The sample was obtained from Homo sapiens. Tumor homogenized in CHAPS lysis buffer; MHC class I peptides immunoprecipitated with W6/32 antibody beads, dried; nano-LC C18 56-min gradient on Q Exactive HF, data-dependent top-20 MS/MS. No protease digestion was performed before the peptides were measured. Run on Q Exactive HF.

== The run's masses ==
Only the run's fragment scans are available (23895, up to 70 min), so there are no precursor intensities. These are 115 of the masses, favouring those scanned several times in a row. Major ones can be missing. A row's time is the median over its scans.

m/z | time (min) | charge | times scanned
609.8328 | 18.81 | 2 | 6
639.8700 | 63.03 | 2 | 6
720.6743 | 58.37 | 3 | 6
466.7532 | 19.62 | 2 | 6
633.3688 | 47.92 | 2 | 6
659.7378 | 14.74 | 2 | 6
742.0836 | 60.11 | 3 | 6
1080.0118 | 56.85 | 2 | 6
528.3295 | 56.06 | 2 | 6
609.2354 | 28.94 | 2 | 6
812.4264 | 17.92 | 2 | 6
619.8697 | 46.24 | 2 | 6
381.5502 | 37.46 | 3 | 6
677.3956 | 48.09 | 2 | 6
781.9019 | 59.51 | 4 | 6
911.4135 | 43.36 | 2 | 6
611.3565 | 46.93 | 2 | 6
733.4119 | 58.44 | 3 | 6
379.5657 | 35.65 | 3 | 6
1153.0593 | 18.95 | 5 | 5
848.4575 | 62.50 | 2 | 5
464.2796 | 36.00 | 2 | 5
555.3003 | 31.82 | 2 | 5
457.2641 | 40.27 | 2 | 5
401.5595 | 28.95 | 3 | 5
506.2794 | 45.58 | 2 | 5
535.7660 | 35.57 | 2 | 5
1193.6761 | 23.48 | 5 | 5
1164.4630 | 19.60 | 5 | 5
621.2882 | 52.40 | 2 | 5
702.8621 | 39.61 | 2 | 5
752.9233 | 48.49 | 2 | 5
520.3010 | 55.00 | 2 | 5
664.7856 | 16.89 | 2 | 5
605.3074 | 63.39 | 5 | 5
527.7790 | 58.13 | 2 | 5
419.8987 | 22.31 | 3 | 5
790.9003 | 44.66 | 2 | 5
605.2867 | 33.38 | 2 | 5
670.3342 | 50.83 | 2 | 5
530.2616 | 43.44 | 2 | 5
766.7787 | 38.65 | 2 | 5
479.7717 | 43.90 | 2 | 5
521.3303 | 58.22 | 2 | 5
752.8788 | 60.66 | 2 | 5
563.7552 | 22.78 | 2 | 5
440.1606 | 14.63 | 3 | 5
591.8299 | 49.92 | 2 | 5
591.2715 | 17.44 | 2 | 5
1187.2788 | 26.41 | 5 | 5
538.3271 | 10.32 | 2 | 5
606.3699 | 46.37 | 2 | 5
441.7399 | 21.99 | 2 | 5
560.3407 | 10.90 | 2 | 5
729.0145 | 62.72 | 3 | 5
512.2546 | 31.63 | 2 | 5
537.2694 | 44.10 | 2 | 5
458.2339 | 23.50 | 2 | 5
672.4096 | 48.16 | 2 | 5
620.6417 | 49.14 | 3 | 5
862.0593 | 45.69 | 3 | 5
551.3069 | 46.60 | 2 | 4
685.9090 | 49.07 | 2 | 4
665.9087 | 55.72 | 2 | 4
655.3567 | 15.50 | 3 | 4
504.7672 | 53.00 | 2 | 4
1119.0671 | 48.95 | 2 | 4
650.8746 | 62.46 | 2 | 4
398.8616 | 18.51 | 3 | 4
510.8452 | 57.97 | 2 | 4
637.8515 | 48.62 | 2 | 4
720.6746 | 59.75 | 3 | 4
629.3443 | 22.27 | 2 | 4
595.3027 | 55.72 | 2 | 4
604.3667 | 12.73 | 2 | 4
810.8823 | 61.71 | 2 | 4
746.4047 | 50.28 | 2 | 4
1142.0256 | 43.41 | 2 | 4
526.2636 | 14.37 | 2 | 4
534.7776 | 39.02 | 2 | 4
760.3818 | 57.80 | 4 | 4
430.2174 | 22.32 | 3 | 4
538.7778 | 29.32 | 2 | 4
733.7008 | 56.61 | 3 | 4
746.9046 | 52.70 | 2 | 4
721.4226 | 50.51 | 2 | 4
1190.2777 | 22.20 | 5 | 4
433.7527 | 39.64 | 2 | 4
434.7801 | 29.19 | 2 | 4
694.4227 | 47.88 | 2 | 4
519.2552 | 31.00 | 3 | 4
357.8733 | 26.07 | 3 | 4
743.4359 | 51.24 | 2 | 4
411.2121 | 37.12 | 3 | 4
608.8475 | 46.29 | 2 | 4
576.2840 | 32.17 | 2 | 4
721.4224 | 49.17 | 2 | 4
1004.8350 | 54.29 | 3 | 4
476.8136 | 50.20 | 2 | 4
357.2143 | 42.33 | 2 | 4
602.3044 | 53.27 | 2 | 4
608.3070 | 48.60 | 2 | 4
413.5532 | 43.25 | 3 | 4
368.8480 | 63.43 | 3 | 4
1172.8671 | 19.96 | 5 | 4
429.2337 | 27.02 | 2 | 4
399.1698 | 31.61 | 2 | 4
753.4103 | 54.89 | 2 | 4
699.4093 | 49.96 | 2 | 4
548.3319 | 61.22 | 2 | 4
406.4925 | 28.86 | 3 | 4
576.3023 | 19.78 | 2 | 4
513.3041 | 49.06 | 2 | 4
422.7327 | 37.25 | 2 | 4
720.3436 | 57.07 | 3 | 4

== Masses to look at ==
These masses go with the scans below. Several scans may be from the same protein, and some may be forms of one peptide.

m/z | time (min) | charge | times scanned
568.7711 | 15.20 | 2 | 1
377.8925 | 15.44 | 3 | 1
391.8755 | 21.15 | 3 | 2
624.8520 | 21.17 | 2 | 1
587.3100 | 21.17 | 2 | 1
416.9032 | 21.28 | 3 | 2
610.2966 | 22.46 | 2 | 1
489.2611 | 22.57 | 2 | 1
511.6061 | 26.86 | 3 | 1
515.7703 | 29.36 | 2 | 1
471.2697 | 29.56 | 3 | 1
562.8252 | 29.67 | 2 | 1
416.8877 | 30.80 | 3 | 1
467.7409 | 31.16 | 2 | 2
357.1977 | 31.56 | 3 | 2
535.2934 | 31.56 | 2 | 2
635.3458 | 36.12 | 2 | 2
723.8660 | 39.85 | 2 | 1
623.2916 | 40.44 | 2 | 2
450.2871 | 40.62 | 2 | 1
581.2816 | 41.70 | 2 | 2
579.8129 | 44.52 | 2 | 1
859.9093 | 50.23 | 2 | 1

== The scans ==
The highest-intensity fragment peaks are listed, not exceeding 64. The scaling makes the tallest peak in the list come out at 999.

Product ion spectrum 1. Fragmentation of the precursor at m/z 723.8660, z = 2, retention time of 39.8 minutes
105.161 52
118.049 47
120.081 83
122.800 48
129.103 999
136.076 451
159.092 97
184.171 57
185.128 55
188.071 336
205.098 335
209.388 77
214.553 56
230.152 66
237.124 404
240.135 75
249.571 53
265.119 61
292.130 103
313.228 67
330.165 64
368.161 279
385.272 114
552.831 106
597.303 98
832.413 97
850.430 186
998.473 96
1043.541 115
Peaks accounted for: 205.098 = y1 +W; 368.161 = y2 +Y; 597.303 = y4 +KT; 230.152 = b2 +KT; 850.430 = b7; 832.413 = b7-H2O; 330.165 = internal-SEL; 136.076 = immonium Y; 159.092 = immonium W
Putative peptide: KTSELYQKTYW [0.90]
From: Putative phospholipase B-like 2 (PLBD2, Q8NHP8)

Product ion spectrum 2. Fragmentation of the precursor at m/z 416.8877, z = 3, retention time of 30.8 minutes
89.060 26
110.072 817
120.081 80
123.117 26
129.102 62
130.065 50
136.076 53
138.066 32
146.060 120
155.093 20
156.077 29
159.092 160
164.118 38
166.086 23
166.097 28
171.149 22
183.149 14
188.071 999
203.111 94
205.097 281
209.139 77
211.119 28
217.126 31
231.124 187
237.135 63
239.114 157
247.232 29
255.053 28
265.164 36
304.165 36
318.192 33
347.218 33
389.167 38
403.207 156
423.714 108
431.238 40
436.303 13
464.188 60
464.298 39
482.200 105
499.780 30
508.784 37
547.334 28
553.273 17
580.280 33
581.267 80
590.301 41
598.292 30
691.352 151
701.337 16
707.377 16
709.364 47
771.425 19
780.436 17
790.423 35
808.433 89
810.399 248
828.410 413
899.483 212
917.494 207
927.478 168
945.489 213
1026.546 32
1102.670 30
Peaks accounted for: 205.097 = y1 +W; 304.165 = y2 +V; 239.114 = b2 +HT; 482.200 = b4 +QD; 581.267 = b5 +V; 709.364 = b6 +K; 423.714 = b7(2+) +H; 945.489 = b8 +V; 464.188 = b4-H2O; 691.352 = b6-H2O; 828.410 = b7-H2O; 927.478 = b8-H2O; 1026.546 = b9-H2O; 211.119 = a2; 553.273 = a5; 917.494 = a8; 209.139 = internal-HV-CO; 237.135 = internal-HV; 464.298 = internal-VKHV; 110.072 = immonium H; 159.092 = immonium W
Putative peptide: HTQDVKHVVW [0.99]
From: Probable cytosolic iron-sulfur protein assembly protein CIAO1 (CIAO1, O76071)

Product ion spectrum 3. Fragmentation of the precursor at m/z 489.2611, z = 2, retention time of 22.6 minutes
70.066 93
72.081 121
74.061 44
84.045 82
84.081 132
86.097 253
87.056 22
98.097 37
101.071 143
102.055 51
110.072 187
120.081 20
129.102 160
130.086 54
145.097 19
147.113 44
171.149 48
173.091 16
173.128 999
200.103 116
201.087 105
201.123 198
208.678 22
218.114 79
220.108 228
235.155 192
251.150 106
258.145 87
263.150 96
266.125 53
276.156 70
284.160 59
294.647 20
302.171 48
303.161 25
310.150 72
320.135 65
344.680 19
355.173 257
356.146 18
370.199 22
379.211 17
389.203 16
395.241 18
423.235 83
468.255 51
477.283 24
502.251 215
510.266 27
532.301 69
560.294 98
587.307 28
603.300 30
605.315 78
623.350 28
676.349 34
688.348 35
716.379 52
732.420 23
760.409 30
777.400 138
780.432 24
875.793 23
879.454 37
Peaks accounted for: 218.114 = y2 +QA; 355.173 = y3 +H; 468.255 = y4 +L; 605.315 = y5 +H; 303.161 = y5(2+); 676.349 = y6 +A; 777.400 = y7 +T; 389.203 = y7(2+); 201.123 = b2 +SL; 302.171 = b3 +T; 510.266 = b5 +AH; 623.350 = b6 +L; 760.409 = b7 +H; 200.103 = y2-H2O; 201.087 = y2-NH3; 294.647 = y5-NH3(2+); 284.160 = b3-H2O; 173.128 = a2; 145.097 = internal-TA-CO; 173.091 = internal-TA; 251.150 = internal-HL; 266.125 = internal-HQ; 310.150 = internal-TAH; 379.211 = internal-LHQ; 423.235 = internal-LTAH; 74.061 = immonium T; 84.045 = immonium Q-NH3; 86.097 = immonium L/I; 101.071 = immonium Q; 110.072 = immonium H
Putative peptide: SLTAHLHQA [0.99]
From: Probable cytosolic iron-sulfur protein assembly protein CIAO1 (CIAO1, O76071)

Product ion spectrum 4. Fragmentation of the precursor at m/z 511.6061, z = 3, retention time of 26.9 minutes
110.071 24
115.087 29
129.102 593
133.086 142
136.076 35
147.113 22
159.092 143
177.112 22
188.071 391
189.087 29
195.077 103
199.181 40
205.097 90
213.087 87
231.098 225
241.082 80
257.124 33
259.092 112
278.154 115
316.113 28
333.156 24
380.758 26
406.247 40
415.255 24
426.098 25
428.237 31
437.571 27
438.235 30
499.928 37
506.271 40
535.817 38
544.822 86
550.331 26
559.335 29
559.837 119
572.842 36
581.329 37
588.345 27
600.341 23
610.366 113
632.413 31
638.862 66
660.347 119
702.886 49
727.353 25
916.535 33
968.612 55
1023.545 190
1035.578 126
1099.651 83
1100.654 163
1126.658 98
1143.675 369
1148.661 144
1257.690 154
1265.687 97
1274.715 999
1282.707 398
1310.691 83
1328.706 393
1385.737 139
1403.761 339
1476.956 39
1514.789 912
Peaks accounted for: 205.097 = y1 +W; 660.347 = y5; 916.535 = y7 +KK; 1143.675 = y9 +AR; 1274.715 = y10 +M; 1403.761 = y11 +E; 259.092 = b2 +EE; 1328.706 = b11; 1126.658 = y9-NH3; 1257.690 = y10-NH3; 1385.737 = y11-H2O; 241.082 = b2-H2O; 727.353 = b6-H2O; 1310.691 = b11-H2O; 231.098 = a2; 159.092 = immonium W
Putative peptide: EEMARKKERGLW [0.95]
From: Protein mono-ADP-ribosyltransferase PARP9 (PARP9, Q8IXQ6)

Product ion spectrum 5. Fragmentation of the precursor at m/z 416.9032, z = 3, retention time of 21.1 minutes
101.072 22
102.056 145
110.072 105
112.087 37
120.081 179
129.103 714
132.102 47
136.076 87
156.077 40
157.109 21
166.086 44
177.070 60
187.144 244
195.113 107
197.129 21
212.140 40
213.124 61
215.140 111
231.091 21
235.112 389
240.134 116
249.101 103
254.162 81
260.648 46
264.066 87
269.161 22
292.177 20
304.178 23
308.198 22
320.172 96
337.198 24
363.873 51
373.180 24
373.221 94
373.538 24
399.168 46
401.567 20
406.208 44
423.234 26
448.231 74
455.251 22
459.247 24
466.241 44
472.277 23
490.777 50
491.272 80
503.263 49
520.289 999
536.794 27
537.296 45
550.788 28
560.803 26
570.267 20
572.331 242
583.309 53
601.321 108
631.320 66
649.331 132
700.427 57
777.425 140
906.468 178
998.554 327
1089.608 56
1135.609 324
Peaks accounted for: 166.086 = y1 +F; 423.234 = y3 +RT; 520.289 = y4 +P; 260.648 = y4(2+); 649.331 = y5 +E; 777.425 = y6 +K; 906.468 = y7 +E; 560.803 = y9(2+) +TL; 472.277 = b4; 406.208 = y3-NH3; 503.263 = y4-NH3; 631.320 = y5-H2O; 212.140 = b2-H2O; 213.124 = b2-NH3; 455.251 = b4-NH3; 292.177 = b5-NH3(2+); 102.056 = immonium E; 112.087 = immonium R-NH3; 120.081 = immonium F
Putative peptide: KTLEKEPRTF [0.99]
From: Peroxiredoxin-like 2A (PRXL2A, Q9BRX8)

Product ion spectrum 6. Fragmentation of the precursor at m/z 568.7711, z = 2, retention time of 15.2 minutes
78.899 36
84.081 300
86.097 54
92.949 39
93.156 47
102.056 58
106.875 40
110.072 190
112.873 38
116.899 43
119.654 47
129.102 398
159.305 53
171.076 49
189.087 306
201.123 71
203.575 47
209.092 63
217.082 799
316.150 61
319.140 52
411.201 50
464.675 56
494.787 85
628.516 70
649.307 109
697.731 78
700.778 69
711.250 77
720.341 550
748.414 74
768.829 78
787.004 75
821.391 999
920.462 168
Peaks accounted for: 319.140 = y2 +HY; 649.307 = y5 +SSR; 720.341 = y6 +A; 821.391 = y7 +T; 411.201 = y7(2+); 920.462 = y8 +V; 217.082 = b2 +SE; 316.150 = b3 +V; 189.087 = a2; 201.123 = internal-VT; 102.056 = immonium E; 110.072 = immonium H
Putative peptide: SEVTASSRHY [0.99]
From: Armadillo repeat-containing protein 8 (ARMC8, Q8IUR7)

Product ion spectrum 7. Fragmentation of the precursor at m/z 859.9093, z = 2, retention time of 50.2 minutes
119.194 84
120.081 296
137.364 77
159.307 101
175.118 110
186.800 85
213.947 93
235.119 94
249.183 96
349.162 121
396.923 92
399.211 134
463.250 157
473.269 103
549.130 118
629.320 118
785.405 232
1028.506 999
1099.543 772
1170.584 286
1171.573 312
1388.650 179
Peaks accounted for: 175.118 = y1 +R; 399.211 = y3 +SH; 629.320 = y5 +MV; 785.405 = y7 +GV; 1028.506 = y9 +GW; 1099.543 = y10 +A; 1170.584 = y11 +A; 120.081 = immonium F
Putative peptide: AQDSFAAGWGVMVSHR [0.90]
From: Enolase 1 (ENO1, P00924, Saccharomyces cerevisiae), a common contaminant

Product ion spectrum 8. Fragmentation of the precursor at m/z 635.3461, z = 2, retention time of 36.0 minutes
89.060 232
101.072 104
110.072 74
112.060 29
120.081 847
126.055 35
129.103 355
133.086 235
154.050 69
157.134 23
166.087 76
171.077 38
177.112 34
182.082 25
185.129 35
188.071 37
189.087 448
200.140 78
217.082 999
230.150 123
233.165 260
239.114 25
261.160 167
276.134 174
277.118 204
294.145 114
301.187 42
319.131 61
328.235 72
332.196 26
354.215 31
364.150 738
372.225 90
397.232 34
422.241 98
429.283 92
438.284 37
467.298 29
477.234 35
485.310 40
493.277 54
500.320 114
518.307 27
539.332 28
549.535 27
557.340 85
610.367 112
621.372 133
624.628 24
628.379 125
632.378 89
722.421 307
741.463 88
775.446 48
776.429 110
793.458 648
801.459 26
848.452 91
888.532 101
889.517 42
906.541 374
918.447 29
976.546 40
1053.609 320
Peaks accounted for: 166.087 = y1 +F; 294.145 = y2 +Q; 422.241 = y3 +K; 493.277 = y4 +A; 621.372 = y5 +K; 722.421 = y6 +T; 793.458 = y7 +A; 397.232 = y7(2+); 906.541 = y8 +L; 1053.609 = y9 +F; 217.082 = b2 +SE; 364.150 = b3 +F; 477.234 = b4 +L; 848.452 = b8; 976.546 = b9 +K; 276.134 = y2-H2O; 277.118 = y2-NH3; 775.446 = y7-H2O; 776.429 = y7-NH3; 888.532 = y8-H2O; 889.517 = y8-NH3; 518.307 = y9-H2O(2+); 189.087 = a2; 157.134 = internal-LA-CO; 185.129 = internal-LA; 200.140 = internal-KA; 230.150 = internal-TK; 233.165 = internal-FL-CO; 261.160 = internal-FL; 301.187 = internal-ATK; 328.235 = internal-KAK; 332.196 = internal-FLA; 372.225 = internal-ATKA; 429.283 = internal-TKAK; 101.072 = immonium Q; 120.081 = immonium F
Putative peptide: SEFLATKAKQF [0.99]
From: Protein mono-ADP-ribosyltransferase PARP9 (PARP9, Q8IXQ6)

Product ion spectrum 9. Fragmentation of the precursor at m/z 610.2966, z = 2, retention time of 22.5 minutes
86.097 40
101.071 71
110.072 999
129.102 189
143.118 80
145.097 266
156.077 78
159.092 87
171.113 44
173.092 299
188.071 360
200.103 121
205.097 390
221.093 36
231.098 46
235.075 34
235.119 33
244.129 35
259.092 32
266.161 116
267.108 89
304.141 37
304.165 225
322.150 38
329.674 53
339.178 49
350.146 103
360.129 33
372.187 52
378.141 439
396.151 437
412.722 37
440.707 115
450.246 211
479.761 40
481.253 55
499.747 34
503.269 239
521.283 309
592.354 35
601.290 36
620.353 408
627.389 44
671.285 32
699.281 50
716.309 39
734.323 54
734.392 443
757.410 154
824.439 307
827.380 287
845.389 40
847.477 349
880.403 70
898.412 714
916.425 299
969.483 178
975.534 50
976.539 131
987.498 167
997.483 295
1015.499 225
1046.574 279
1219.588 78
Peaks accounted for: 205.097 = y1 +W; 304.165 = y2 +V; 824.439 = y7; 412.722 = y7(2+); 481.253 = y8(2+) +H; 259.092 = b2 +EE; 396.151 = b3 +H; 845.389 = b7; 916.425 = b8 +A; 1015.499 = b9 +V; 378.141 = b3-H2O; 699.281 = b6-H2O; 350.146 = b6-H2O(2+); 827.380 = b7-H2O; 898.412 = b8-H2O; 997.483 = b9-H2O; 231.098 = a2; 987.498 = a9; 601.290 = parent-H2O(2+); 1219.588 = parent; 143.118 = internal-AV-CO; 171.113 = internal-AV; 235.119 = internal-HP; 266.161 = internal-HK; 267.108 = internal-EH; 304.141 = internal-HPS-H2O; 322.150 = internal-HPS; 450.246 = internal-PSHK; 521.283 = internal-PSHKA; 620.353 = internal-PSHKAV; 110.072 = immonium H; 159.092 = immonium W
Putative peptide: EEHPSHKAVW [0.99]
From: BAG family molecular chaperone regulator 5 (BAG5, Q9UL15)

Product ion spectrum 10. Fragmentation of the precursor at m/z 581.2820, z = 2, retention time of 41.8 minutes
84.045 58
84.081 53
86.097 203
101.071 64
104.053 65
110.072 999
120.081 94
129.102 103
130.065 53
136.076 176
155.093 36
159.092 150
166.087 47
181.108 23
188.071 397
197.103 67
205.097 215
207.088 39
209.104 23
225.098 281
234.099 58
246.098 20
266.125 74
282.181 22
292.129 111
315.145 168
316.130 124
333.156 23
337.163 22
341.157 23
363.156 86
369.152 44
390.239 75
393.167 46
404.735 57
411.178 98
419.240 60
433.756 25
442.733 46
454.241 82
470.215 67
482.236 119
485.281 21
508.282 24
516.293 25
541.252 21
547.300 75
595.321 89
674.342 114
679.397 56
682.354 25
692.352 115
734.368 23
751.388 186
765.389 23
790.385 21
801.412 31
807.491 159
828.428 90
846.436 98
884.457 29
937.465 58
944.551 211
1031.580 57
Peaks accounted for: 205.097 = y1 +W; 333.156 = y2 +Q; 470.215 = y3 +H; 541.252 = y4 +A; 751.388 = y6 +PI; 937.465 = y7 +W; 225.098 = b2 +HS; 411.178 = b3 +W; 692.352 = b6 +PIA; 315.145 = y2-H2O; 316.130 = y2-NH3; 734.368 = y6-NH3; 207.088 = b2-H2O; 393.167 = b3-H2O; 674.342 = b6-H2O; 197.103 = a2; 181.108 = internal-AH-CO; 209.104 = internal-AH; 266.125 = internal-HQ; 282.181 = internal-PIA; 337.163 = internal-AHQ; 419.240 = internal-PIAH; 547.300 = internal-PIAHQ; 84.045 = immonium Q-NH3; 86.097 = immonium L/I; 101.071 = immonium Q; 110.072 = immonium H; 159.092 = immonium W
Putative peptide: HSWPIAHQW [0.99]
From: Hemopexin (HPX, P02790)

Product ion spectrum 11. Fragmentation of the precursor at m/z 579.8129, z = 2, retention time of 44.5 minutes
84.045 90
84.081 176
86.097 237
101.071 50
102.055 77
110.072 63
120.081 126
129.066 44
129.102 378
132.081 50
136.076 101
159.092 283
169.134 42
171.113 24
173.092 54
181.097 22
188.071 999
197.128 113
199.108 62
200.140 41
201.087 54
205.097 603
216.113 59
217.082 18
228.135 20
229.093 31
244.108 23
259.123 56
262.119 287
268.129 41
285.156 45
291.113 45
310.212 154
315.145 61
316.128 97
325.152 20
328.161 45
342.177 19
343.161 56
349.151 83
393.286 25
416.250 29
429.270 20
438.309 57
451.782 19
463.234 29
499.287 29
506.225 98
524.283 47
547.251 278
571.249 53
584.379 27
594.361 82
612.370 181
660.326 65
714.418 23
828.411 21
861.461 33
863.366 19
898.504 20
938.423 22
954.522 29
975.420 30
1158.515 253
Peaks accounted for: 205.097 = y1 +W; 262.119 = y2 +G; 349.151 = y3 +S; 547.251 = y5 +PT; 499.287 = b5; 612.370 = b6 +L; 954.522 = b10; 244.108 = y2-H2O; 285.156 = b3-H2O; 594.361 = b6-H2O; 584.379 = a6; 310.212 = internal-PVL; 343.161 = internal-PTSG; 438.309 = internal-KPVL; 84.081 = immonium K-NH3; 86.097 = immonium L/I; 159.092 = immonium W
Putative peptide: SSKPVLPTSGW [0.99]
From: Myotubularin-related protein 12 (MTMR12, Q9C0I1)

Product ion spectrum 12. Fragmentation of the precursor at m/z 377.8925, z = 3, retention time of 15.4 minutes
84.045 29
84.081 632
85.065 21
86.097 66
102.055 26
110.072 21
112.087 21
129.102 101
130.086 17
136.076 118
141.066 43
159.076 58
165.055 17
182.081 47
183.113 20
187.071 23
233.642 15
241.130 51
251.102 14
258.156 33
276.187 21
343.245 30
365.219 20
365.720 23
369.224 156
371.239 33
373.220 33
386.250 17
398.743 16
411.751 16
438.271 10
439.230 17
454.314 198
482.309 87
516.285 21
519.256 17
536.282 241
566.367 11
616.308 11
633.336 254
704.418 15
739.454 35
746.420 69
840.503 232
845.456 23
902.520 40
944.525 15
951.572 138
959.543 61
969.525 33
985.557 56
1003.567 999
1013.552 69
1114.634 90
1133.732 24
Peaks accounted for: 182.081 = y1 +Y; 439.230 = y3 +RT; 536.282 = y4 +P; 633.336 = y5 +P; 746.420 = y6 +I; 902.520 = y7 +R; 1003.567 = y8 +T; 386.250 = b3 +KTR; 519.256 = y4-NH3; 616.308 = y5-NH3; 985.557 = y8-H2O; 369.224 = b3-NH3; 482.309 = b4-NH3; 258.156 = internal-TR; 371.239 = internal-TRI; 84.081 = immonium K-NH3; 86.097 = immonium L/I; 112.087 = immonium R-NH3; 136.076 = immonium Y
Putative peptide: KTRIPPRTY [0.99]
From: Kanadaptin (SLC4A1AP, Q9BWU0)

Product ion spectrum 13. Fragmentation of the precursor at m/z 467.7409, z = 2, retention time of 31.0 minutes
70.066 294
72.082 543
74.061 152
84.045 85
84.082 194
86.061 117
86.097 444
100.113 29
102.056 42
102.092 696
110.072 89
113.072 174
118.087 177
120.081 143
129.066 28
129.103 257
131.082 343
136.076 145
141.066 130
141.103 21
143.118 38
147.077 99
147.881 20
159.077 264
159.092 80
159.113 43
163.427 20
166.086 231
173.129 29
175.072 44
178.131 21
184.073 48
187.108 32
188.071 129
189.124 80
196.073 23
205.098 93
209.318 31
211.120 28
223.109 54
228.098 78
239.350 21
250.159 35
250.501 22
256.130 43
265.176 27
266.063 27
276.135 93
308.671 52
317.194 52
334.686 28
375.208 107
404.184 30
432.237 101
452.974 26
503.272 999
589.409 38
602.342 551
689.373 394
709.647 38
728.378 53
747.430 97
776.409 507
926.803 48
Peaks accounted for: 205.098 = y1 +W; 276.135 = y2 +A; 432.237 = y3 +R; 503.272 = y4 +A; 602.342 = y5 +V; 689.373 = y6 +S; 776.409 = y7 +S; 159.077 = b2 +GT; 141.066 = b2-H2O; 228.098 = b3-H2O; 131.082 = a2; 147.077 = internal-SS-CO; 159.113 = internal-SV-CO; 175.072 = internal-SS; 187.108 = internal-SV; 72.082 = immonium V; 74.061 = immonium T; 159.092 = immonium W
Putative peptide: GTSSVARAW [0.99]
From: High affinity cationic amino acid transporter 1 (SLC7A1, P30825) (or a close relative)

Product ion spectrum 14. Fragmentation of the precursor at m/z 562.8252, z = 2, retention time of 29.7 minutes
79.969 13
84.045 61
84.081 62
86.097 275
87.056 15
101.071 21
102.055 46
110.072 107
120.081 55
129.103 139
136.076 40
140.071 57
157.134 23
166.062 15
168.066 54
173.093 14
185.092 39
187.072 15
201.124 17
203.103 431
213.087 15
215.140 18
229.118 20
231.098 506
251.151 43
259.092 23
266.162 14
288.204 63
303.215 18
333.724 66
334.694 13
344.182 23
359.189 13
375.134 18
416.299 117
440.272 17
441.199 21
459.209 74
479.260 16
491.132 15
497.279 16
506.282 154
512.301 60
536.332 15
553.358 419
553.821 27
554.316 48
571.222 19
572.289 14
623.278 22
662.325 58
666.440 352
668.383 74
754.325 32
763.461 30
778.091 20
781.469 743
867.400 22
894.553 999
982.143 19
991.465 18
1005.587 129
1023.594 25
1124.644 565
Peaks accounted for: 288.204 = y2 +RL; 416.299 = y3 +K; 553.358 = y4 +H; 666.440 = y5 +L; 333.724 = y5(2+); 781.469 = y6 +D; 894.553 = y7 +L; 1023.594 = y8 +E; 512.301 = y8(2+); 231.098 = b2 +TE; 344.182 = b3 +L; 459.209 = b4 +D; 572.289 = b5 +L; 497.279 = b8(2+) +HKR; 536.332 = y4-NH3; 763.461 = y6-H2O; 1005.587 = y8-H2O; 213.087 = b2-H2O; 441.199 = b4-H2O; 203.103 = a2; 553.821 = parent-H2O(2+); 554.316 = parent-NH3(2+); 1124.644 = parent; 201.124 = internal-LD-CO; 229.118 = internal-LD; 251.151 = internal-LH; 266.162 = internal-HK; 479.260 = internal-LDLH; 84.045 = immonium E-H2O; 84.081 = immonium K-NH3; 86.097 = immonium L/I; 102.055 = immonium E; 110.072 = immonium H
Putative peptide: TELDLHKRL [0.99]
From: RNA-binding protein 27 (RBM27, Q9P2N5)

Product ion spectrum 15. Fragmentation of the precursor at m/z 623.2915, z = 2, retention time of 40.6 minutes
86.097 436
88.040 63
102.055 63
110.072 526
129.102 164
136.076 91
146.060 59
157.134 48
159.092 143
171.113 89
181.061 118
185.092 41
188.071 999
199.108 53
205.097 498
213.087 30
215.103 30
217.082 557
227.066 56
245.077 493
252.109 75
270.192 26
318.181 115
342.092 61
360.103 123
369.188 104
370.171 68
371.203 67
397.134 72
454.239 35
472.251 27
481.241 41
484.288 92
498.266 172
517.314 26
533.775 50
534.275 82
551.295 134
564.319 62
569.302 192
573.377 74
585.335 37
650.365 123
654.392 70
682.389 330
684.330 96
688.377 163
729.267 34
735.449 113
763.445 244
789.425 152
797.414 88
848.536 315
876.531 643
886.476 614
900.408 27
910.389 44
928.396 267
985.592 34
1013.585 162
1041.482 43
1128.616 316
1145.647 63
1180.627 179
Peaks accounted for: 205.097 = y1 +W; 318.181 = y2 +L; 517.314 = y4 +KA; 688.377 = y6 +GN; 789.425 = y7 +T; 886.476 = y8 +P; 245.077 = b2 +DE; 360.103 = b3 +D; 729.267 = b7; 928.396 = b9 +KA; 1041.482 = b10 +L; 227.066 = b2-H2O; 342.092 = b3-H2O; 910.389 = b9-H2O; 88.040 = a1; 217.082 = a2; 900.408 = a9; 370.171 = internal-PTGN; 371.203 = internal-GNKA; 498.266 = internal-PTGNK; 569.302 = internal-PTGNKA; 86.097 = immonium L/I; 102.055 = immonium E; 159.092 = immonium W
Putative peptide: DEDPTGNKALW [0.99]
From: Splicing factor 3B subunit 3 (SF3B3, Q15393)
Probably co-isolated: RLPPEGILHNV (2+), giving 270.192 = b2; 369.188 = y3; 650.365 = b6; 763.445 = b7; 876.531 = b8; 1013.585 = b9

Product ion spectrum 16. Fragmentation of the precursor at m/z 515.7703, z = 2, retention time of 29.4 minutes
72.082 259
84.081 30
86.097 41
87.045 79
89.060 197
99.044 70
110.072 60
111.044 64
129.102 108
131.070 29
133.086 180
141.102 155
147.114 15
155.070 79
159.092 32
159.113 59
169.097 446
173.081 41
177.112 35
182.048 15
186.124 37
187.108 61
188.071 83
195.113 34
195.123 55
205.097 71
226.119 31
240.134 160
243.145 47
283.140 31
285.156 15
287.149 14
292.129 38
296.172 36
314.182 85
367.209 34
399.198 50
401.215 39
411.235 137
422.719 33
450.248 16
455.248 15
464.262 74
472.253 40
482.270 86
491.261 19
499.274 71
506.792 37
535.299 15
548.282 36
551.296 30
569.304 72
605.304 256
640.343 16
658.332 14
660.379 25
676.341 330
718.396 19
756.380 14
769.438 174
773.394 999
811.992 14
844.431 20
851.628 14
Peaks accounted for: 205.097 = y1 +W; 292.129 = y2 +S; 491.261 = y4 +KA; 548.282 = y5 +G; 605.304 = y6 +G; 676.341 = y7 +A; 773.394 = y8 +P; 844.431 = y9 +A; 422.719 = y9(2+); 187.108 = b2 +VS; 658.332 = y7-H2O; 169.097 = b2-H2O; 240.134 = b3-H2O; 159.113 = a2; 186.124 = internal-GK; 226.119 = internal-PAG; 243.145 = internal-GGK; 283.140 = internal-PAGG; 314.182 = internal-AGGK; 411.235 = internal-PAGGK; 482.270 = internal-PAGGKA; 72.082 = immonium V; 84.081 = immonium K-NH3; 159.092 = immonium W
Putative peptide: VSAPAGGKASW [0.99]
From: Semaphorin-4B (SEMA4B, Q9NPR2)

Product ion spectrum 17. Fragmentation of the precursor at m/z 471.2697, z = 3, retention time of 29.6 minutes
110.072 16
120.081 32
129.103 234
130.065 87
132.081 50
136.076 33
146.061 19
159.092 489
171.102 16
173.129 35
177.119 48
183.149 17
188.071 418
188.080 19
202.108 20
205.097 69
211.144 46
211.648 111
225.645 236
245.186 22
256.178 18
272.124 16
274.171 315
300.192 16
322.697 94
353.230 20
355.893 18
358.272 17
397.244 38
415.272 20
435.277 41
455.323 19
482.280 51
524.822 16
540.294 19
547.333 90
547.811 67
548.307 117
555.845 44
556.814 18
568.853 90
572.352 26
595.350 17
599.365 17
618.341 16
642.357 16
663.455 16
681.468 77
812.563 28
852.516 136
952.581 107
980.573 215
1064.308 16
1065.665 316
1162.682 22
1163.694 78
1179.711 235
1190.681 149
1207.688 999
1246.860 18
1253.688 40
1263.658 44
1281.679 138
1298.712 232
Peaks accounted for: 205.097 = y1 +W; 1298.712 = y10; 599.365 = b5; 852.516 = b7 +PR; 980.573 = b8 +Q; 547.333 = b9(2+) +I; 1281.679 = y10-NH3; 482.280 = b8-NH3(2+); 1190.681 = b10-NH3; 595.350 = b10-H2O(2+); 173.129 = a2; 952.581 = a8; 159.092 = immonium W
Putative peptide: LSKRNPRQINW [0.99]
From: Large ribosomal subunit protein eL24 (RPL24, P83731)

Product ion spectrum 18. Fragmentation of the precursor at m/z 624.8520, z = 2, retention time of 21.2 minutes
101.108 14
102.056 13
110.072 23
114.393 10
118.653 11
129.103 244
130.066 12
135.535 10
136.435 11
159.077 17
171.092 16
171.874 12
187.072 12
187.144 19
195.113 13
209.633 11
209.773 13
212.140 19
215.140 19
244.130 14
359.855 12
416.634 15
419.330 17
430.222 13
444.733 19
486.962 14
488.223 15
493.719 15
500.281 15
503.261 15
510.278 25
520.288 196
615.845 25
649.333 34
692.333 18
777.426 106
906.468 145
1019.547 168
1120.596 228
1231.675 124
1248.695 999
Same neutral mass as scan 5, at another charge and at about the same time. Recurring here: that scan's y4, y5, y6 and y7.
Peaks accounted for: 520.288 = y4; 649.333 = y5 +E; 777.426 = y6 +K; 906.468 = y7 +E; 1019.547 = y8 +L; 510.278 = y8(2+); 1120.596 = y9 +T; 503.261 = y4-NH3; 444.733 = y7-H2O(2+); 212.140 = b2-H2O; 101.108 = a1; 615.845 = parent-H2O(2+); 1248.695 = parent; 102.056 = immonium E
Putative peptide: KTLEKEPRTF [0.99]
From: Peroxiredoxin-like 2A (PRXL2A, Q9BRX8)

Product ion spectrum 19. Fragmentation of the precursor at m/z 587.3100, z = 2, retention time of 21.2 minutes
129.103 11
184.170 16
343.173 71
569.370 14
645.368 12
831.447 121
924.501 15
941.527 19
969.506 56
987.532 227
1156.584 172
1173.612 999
Peaks accounted for: 831.447 = y6; 343.173 = b3 +RAD; 969.506 = b8; 941.527 = a8; 1173.612 = parent
Putative peptide: RADKRVNEW [0.90]
From: Splicing factor 3B subunit 3 (SF3B3, Q15393)

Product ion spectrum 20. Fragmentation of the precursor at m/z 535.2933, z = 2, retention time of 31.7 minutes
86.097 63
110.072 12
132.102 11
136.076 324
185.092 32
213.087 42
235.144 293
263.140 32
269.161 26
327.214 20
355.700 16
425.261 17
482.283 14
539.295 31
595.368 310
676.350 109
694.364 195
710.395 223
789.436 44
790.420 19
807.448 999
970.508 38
Peaks accounted for: 132.102 = y1 +I; 269.161 = y2 +H; 425.261 = y3 +R; 595.368 = y5 +GI; 710.395 = y6 +D; 355.700 = y6(2+); 807.448 = y7 +P; 970.508 = y8 +Y; 263.140 = b2 +VY; 789.436 = y7-H2O; 790.420 = y7-NH3; 235.144 = a2; 185.092 = internal-PD-CO; 213.087 = internal-PD; 327.214 = internal-GIR; 539.295 = internal-PDGIR; 676.350 = internal-PDGIRH; 86.097 = immonium L/I; 110.072 = immonium H; 136.076 = immonium Y
Putative peptide: VYPDGIRHI [0.99]
From: Splicing factor 3B subunit 3 (SF3B3, Q15393)

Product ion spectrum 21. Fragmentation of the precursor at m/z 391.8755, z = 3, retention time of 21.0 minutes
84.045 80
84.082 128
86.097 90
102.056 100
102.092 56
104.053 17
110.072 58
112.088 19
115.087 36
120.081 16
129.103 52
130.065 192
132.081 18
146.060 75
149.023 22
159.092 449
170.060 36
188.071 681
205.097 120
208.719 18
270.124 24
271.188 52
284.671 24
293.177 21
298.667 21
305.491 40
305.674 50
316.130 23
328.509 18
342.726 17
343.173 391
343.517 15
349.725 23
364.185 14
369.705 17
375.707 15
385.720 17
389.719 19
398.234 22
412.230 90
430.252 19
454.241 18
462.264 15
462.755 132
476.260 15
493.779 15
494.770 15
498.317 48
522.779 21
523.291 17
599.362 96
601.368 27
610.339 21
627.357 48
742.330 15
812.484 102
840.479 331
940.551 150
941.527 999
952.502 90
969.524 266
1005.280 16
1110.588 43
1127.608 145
Peaks accounted for: 205.097 = y1 +W; 343.173 = b3 +RAD; 840.479 = b7; 969.524 = b8 +E; 316.130 = y2-H2O; 454.241 = b4-NH3; 610.339 = b5-NH3; 305.674 = b5-NH3(2+); 412.230 = b7-NH3(2+); 952.502 = b8-NH3; 476.260 = b8-H2O(2+); 812.484 = a7; 941.527 = a8; 498.317 = internal-KRVN; 84.045 = immonium E-H2O; 84.082 = immonium K-NH3; 102.056 = immonium E; 112.088 = immonium R-NH3; 159.092 = immonium W
Putative peptide: RADKRVNEW [0.99]
From: Splicing factor 3B subunit 3 (SF3B3, Q15393)

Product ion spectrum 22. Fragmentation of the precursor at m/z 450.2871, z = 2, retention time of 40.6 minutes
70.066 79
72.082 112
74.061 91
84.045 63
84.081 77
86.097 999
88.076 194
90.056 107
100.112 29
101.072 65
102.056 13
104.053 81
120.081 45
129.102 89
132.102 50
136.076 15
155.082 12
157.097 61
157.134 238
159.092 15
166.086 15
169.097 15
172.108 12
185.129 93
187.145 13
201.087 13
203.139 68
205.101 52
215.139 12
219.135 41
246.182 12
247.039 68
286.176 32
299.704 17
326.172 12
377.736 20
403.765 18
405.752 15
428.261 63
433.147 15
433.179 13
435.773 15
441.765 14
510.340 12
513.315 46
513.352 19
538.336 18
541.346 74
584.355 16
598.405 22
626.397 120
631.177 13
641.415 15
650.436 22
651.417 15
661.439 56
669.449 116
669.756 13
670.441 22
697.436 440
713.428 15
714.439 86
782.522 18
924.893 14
Peaks accounted for: 90.056 = y1 +A; 203.139 = y2 +L; 185.129 = b2 +AL; 286.176 = b3 +T; 513.315 = b5 +RA; 626.397 = b6 +L; 697.436 = b7 +A; 157.134 = a2; 598.405 = a6; 187.145 = internal-LT-CO; 215.139 = internal-LT; 74.061 = immonium T; 86.097 = immonium L/I
Putative peptide: ALTRALALA [0.90]
From: Putative phospholipase B-like 2 (PLBD2, Q8NHP8)

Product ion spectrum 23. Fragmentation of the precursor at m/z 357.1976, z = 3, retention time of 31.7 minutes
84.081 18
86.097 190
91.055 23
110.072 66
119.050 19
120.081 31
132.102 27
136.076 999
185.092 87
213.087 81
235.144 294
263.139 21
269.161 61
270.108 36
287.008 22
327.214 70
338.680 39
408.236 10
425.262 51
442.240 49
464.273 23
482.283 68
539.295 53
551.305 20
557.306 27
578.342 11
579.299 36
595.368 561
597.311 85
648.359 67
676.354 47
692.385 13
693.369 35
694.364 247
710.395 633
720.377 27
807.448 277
Same neutral mass as scan 20, in a different charge state and at about the same time. Recurring here: scan 20's b2, y1, y2, y3, y5, y6 and y7.
Peaks accounted for: 132.102 = y1 +I; 269.161 = y2 +H; 425.262 = y3 +R; 595.368 = y5 +GI; 710.395 = y6 +D; 807.448 = y7 +P; 263.139 = b2 +VY; 408.236 = y3-NH3; 578.342 = y5-NH3; 692.385 = y6-H2O; 693.369 = y6-NH3; 235.144 = a2; 185.092 = internal-PD-CO; 213.087 = internal-PD; 270.108 = internal-PDG; 327.214 = internal-GIR; 442.240 = internal-DGIR; 464.273 = internal-GIRH; 539.295 = internal-PDGIR; 676.354 = internal-PDGIRH; 86.097 = immonium L/I; 110.072 = immonium H; 136.076 = immonium Y
Putative peptide: VYPDGIRHI [0.99]
From: Splicing factor 3B subunit 3 (SF3B3, Q15393)

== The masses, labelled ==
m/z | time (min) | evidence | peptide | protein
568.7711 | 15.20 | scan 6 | SEVTASSRHY | ARMC8
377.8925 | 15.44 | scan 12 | KTRIPPRTY | SLC4A1AP
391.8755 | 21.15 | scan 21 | RADKRVNEW | SF3B3
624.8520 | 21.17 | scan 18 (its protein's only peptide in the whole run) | KTLEKEPRTF | PRXL2A (rests on one peptide)
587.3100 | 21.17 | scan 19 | RADKRVNEW | SF3B3
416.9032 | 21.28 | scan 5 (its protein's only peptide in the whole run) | KTLEKEPRTF | PRXL2A (rests on one peptide)
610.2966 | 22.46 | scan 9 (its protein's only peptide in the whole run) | EEHPSHKAVW | BAG5 (rests on one peptide)
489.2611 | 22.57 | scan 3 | SLTAHLHQA | CIAO1
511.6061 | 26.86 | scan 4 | EEMARKKERGLW | PARP9
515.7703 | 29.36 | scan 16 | VSAPAGGKASW | SEMA4B
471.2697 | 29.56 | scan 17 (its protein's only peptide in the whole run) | LSKRNPRQINW | RPL24 (rests on one peptide)
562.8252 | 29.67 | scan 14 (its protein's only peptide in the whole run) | TELDLHKRL | RBM27 (rests on one peptide)
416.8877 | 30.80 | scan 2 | HTQDVKHVVW | CIAO1
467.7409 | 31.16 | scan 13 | GTSSVARAW | SLC7A1 (or a close relative)
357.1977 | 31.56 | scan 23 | VYPDGIRHI | SF3B3
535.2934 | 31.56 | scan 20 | VYPDGIRHI | SF3B3
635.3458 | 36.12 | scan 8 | SEFLATKAKQF | PARP9
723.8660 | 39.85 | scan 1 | KTSELYQKTYW | PLBD2
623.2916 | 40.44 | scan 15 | DEDPTGNKALW | SF3B3
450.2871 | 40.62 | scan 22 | ALTRALALA | PLBD2
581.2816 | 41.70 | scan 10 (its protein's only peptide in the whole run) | HSWPIAHQW | HPX (rests on one peptide)
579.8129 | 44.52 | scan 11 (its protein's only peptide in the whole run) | SSKPVLPTSGW | MTMR12 (rests on one peptide)
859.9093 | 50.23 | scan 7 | AQDSFAAGWGVMVSHR | ENO1 of Saccharomyces cerevisiae, a contaminant

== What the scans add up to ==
- Scans 1 and 22: 2 peptides of Putative phospholipase B-like 2 (PLBD2, Q8NHP8). These scans cover residues 16-24 and 413-423 of its 589 residues.
- Scans 2 and 3: 2 peptides of Probable cytosolic iron-sulfur protein assembly protein CIAO1 (CIAO1, O76071). These scans cover residues 149-158 and 293-301 of its 339 residues.
- Scans 4 and 8: 2 peptides of Protein mono-ADP-ribosyltransferase PARP9 (PARP9, Q8IXQ6). These scans cover residues 362-372 and 609-620 of its 854 residues.
- Scans 15, 19, 20, 21 and 23: 3 peptides of Splicing factor 3B subunit 3 (SF3B3, Q15393). These scans cover residues 519-536 and 1067-1077 of its 1217 residues.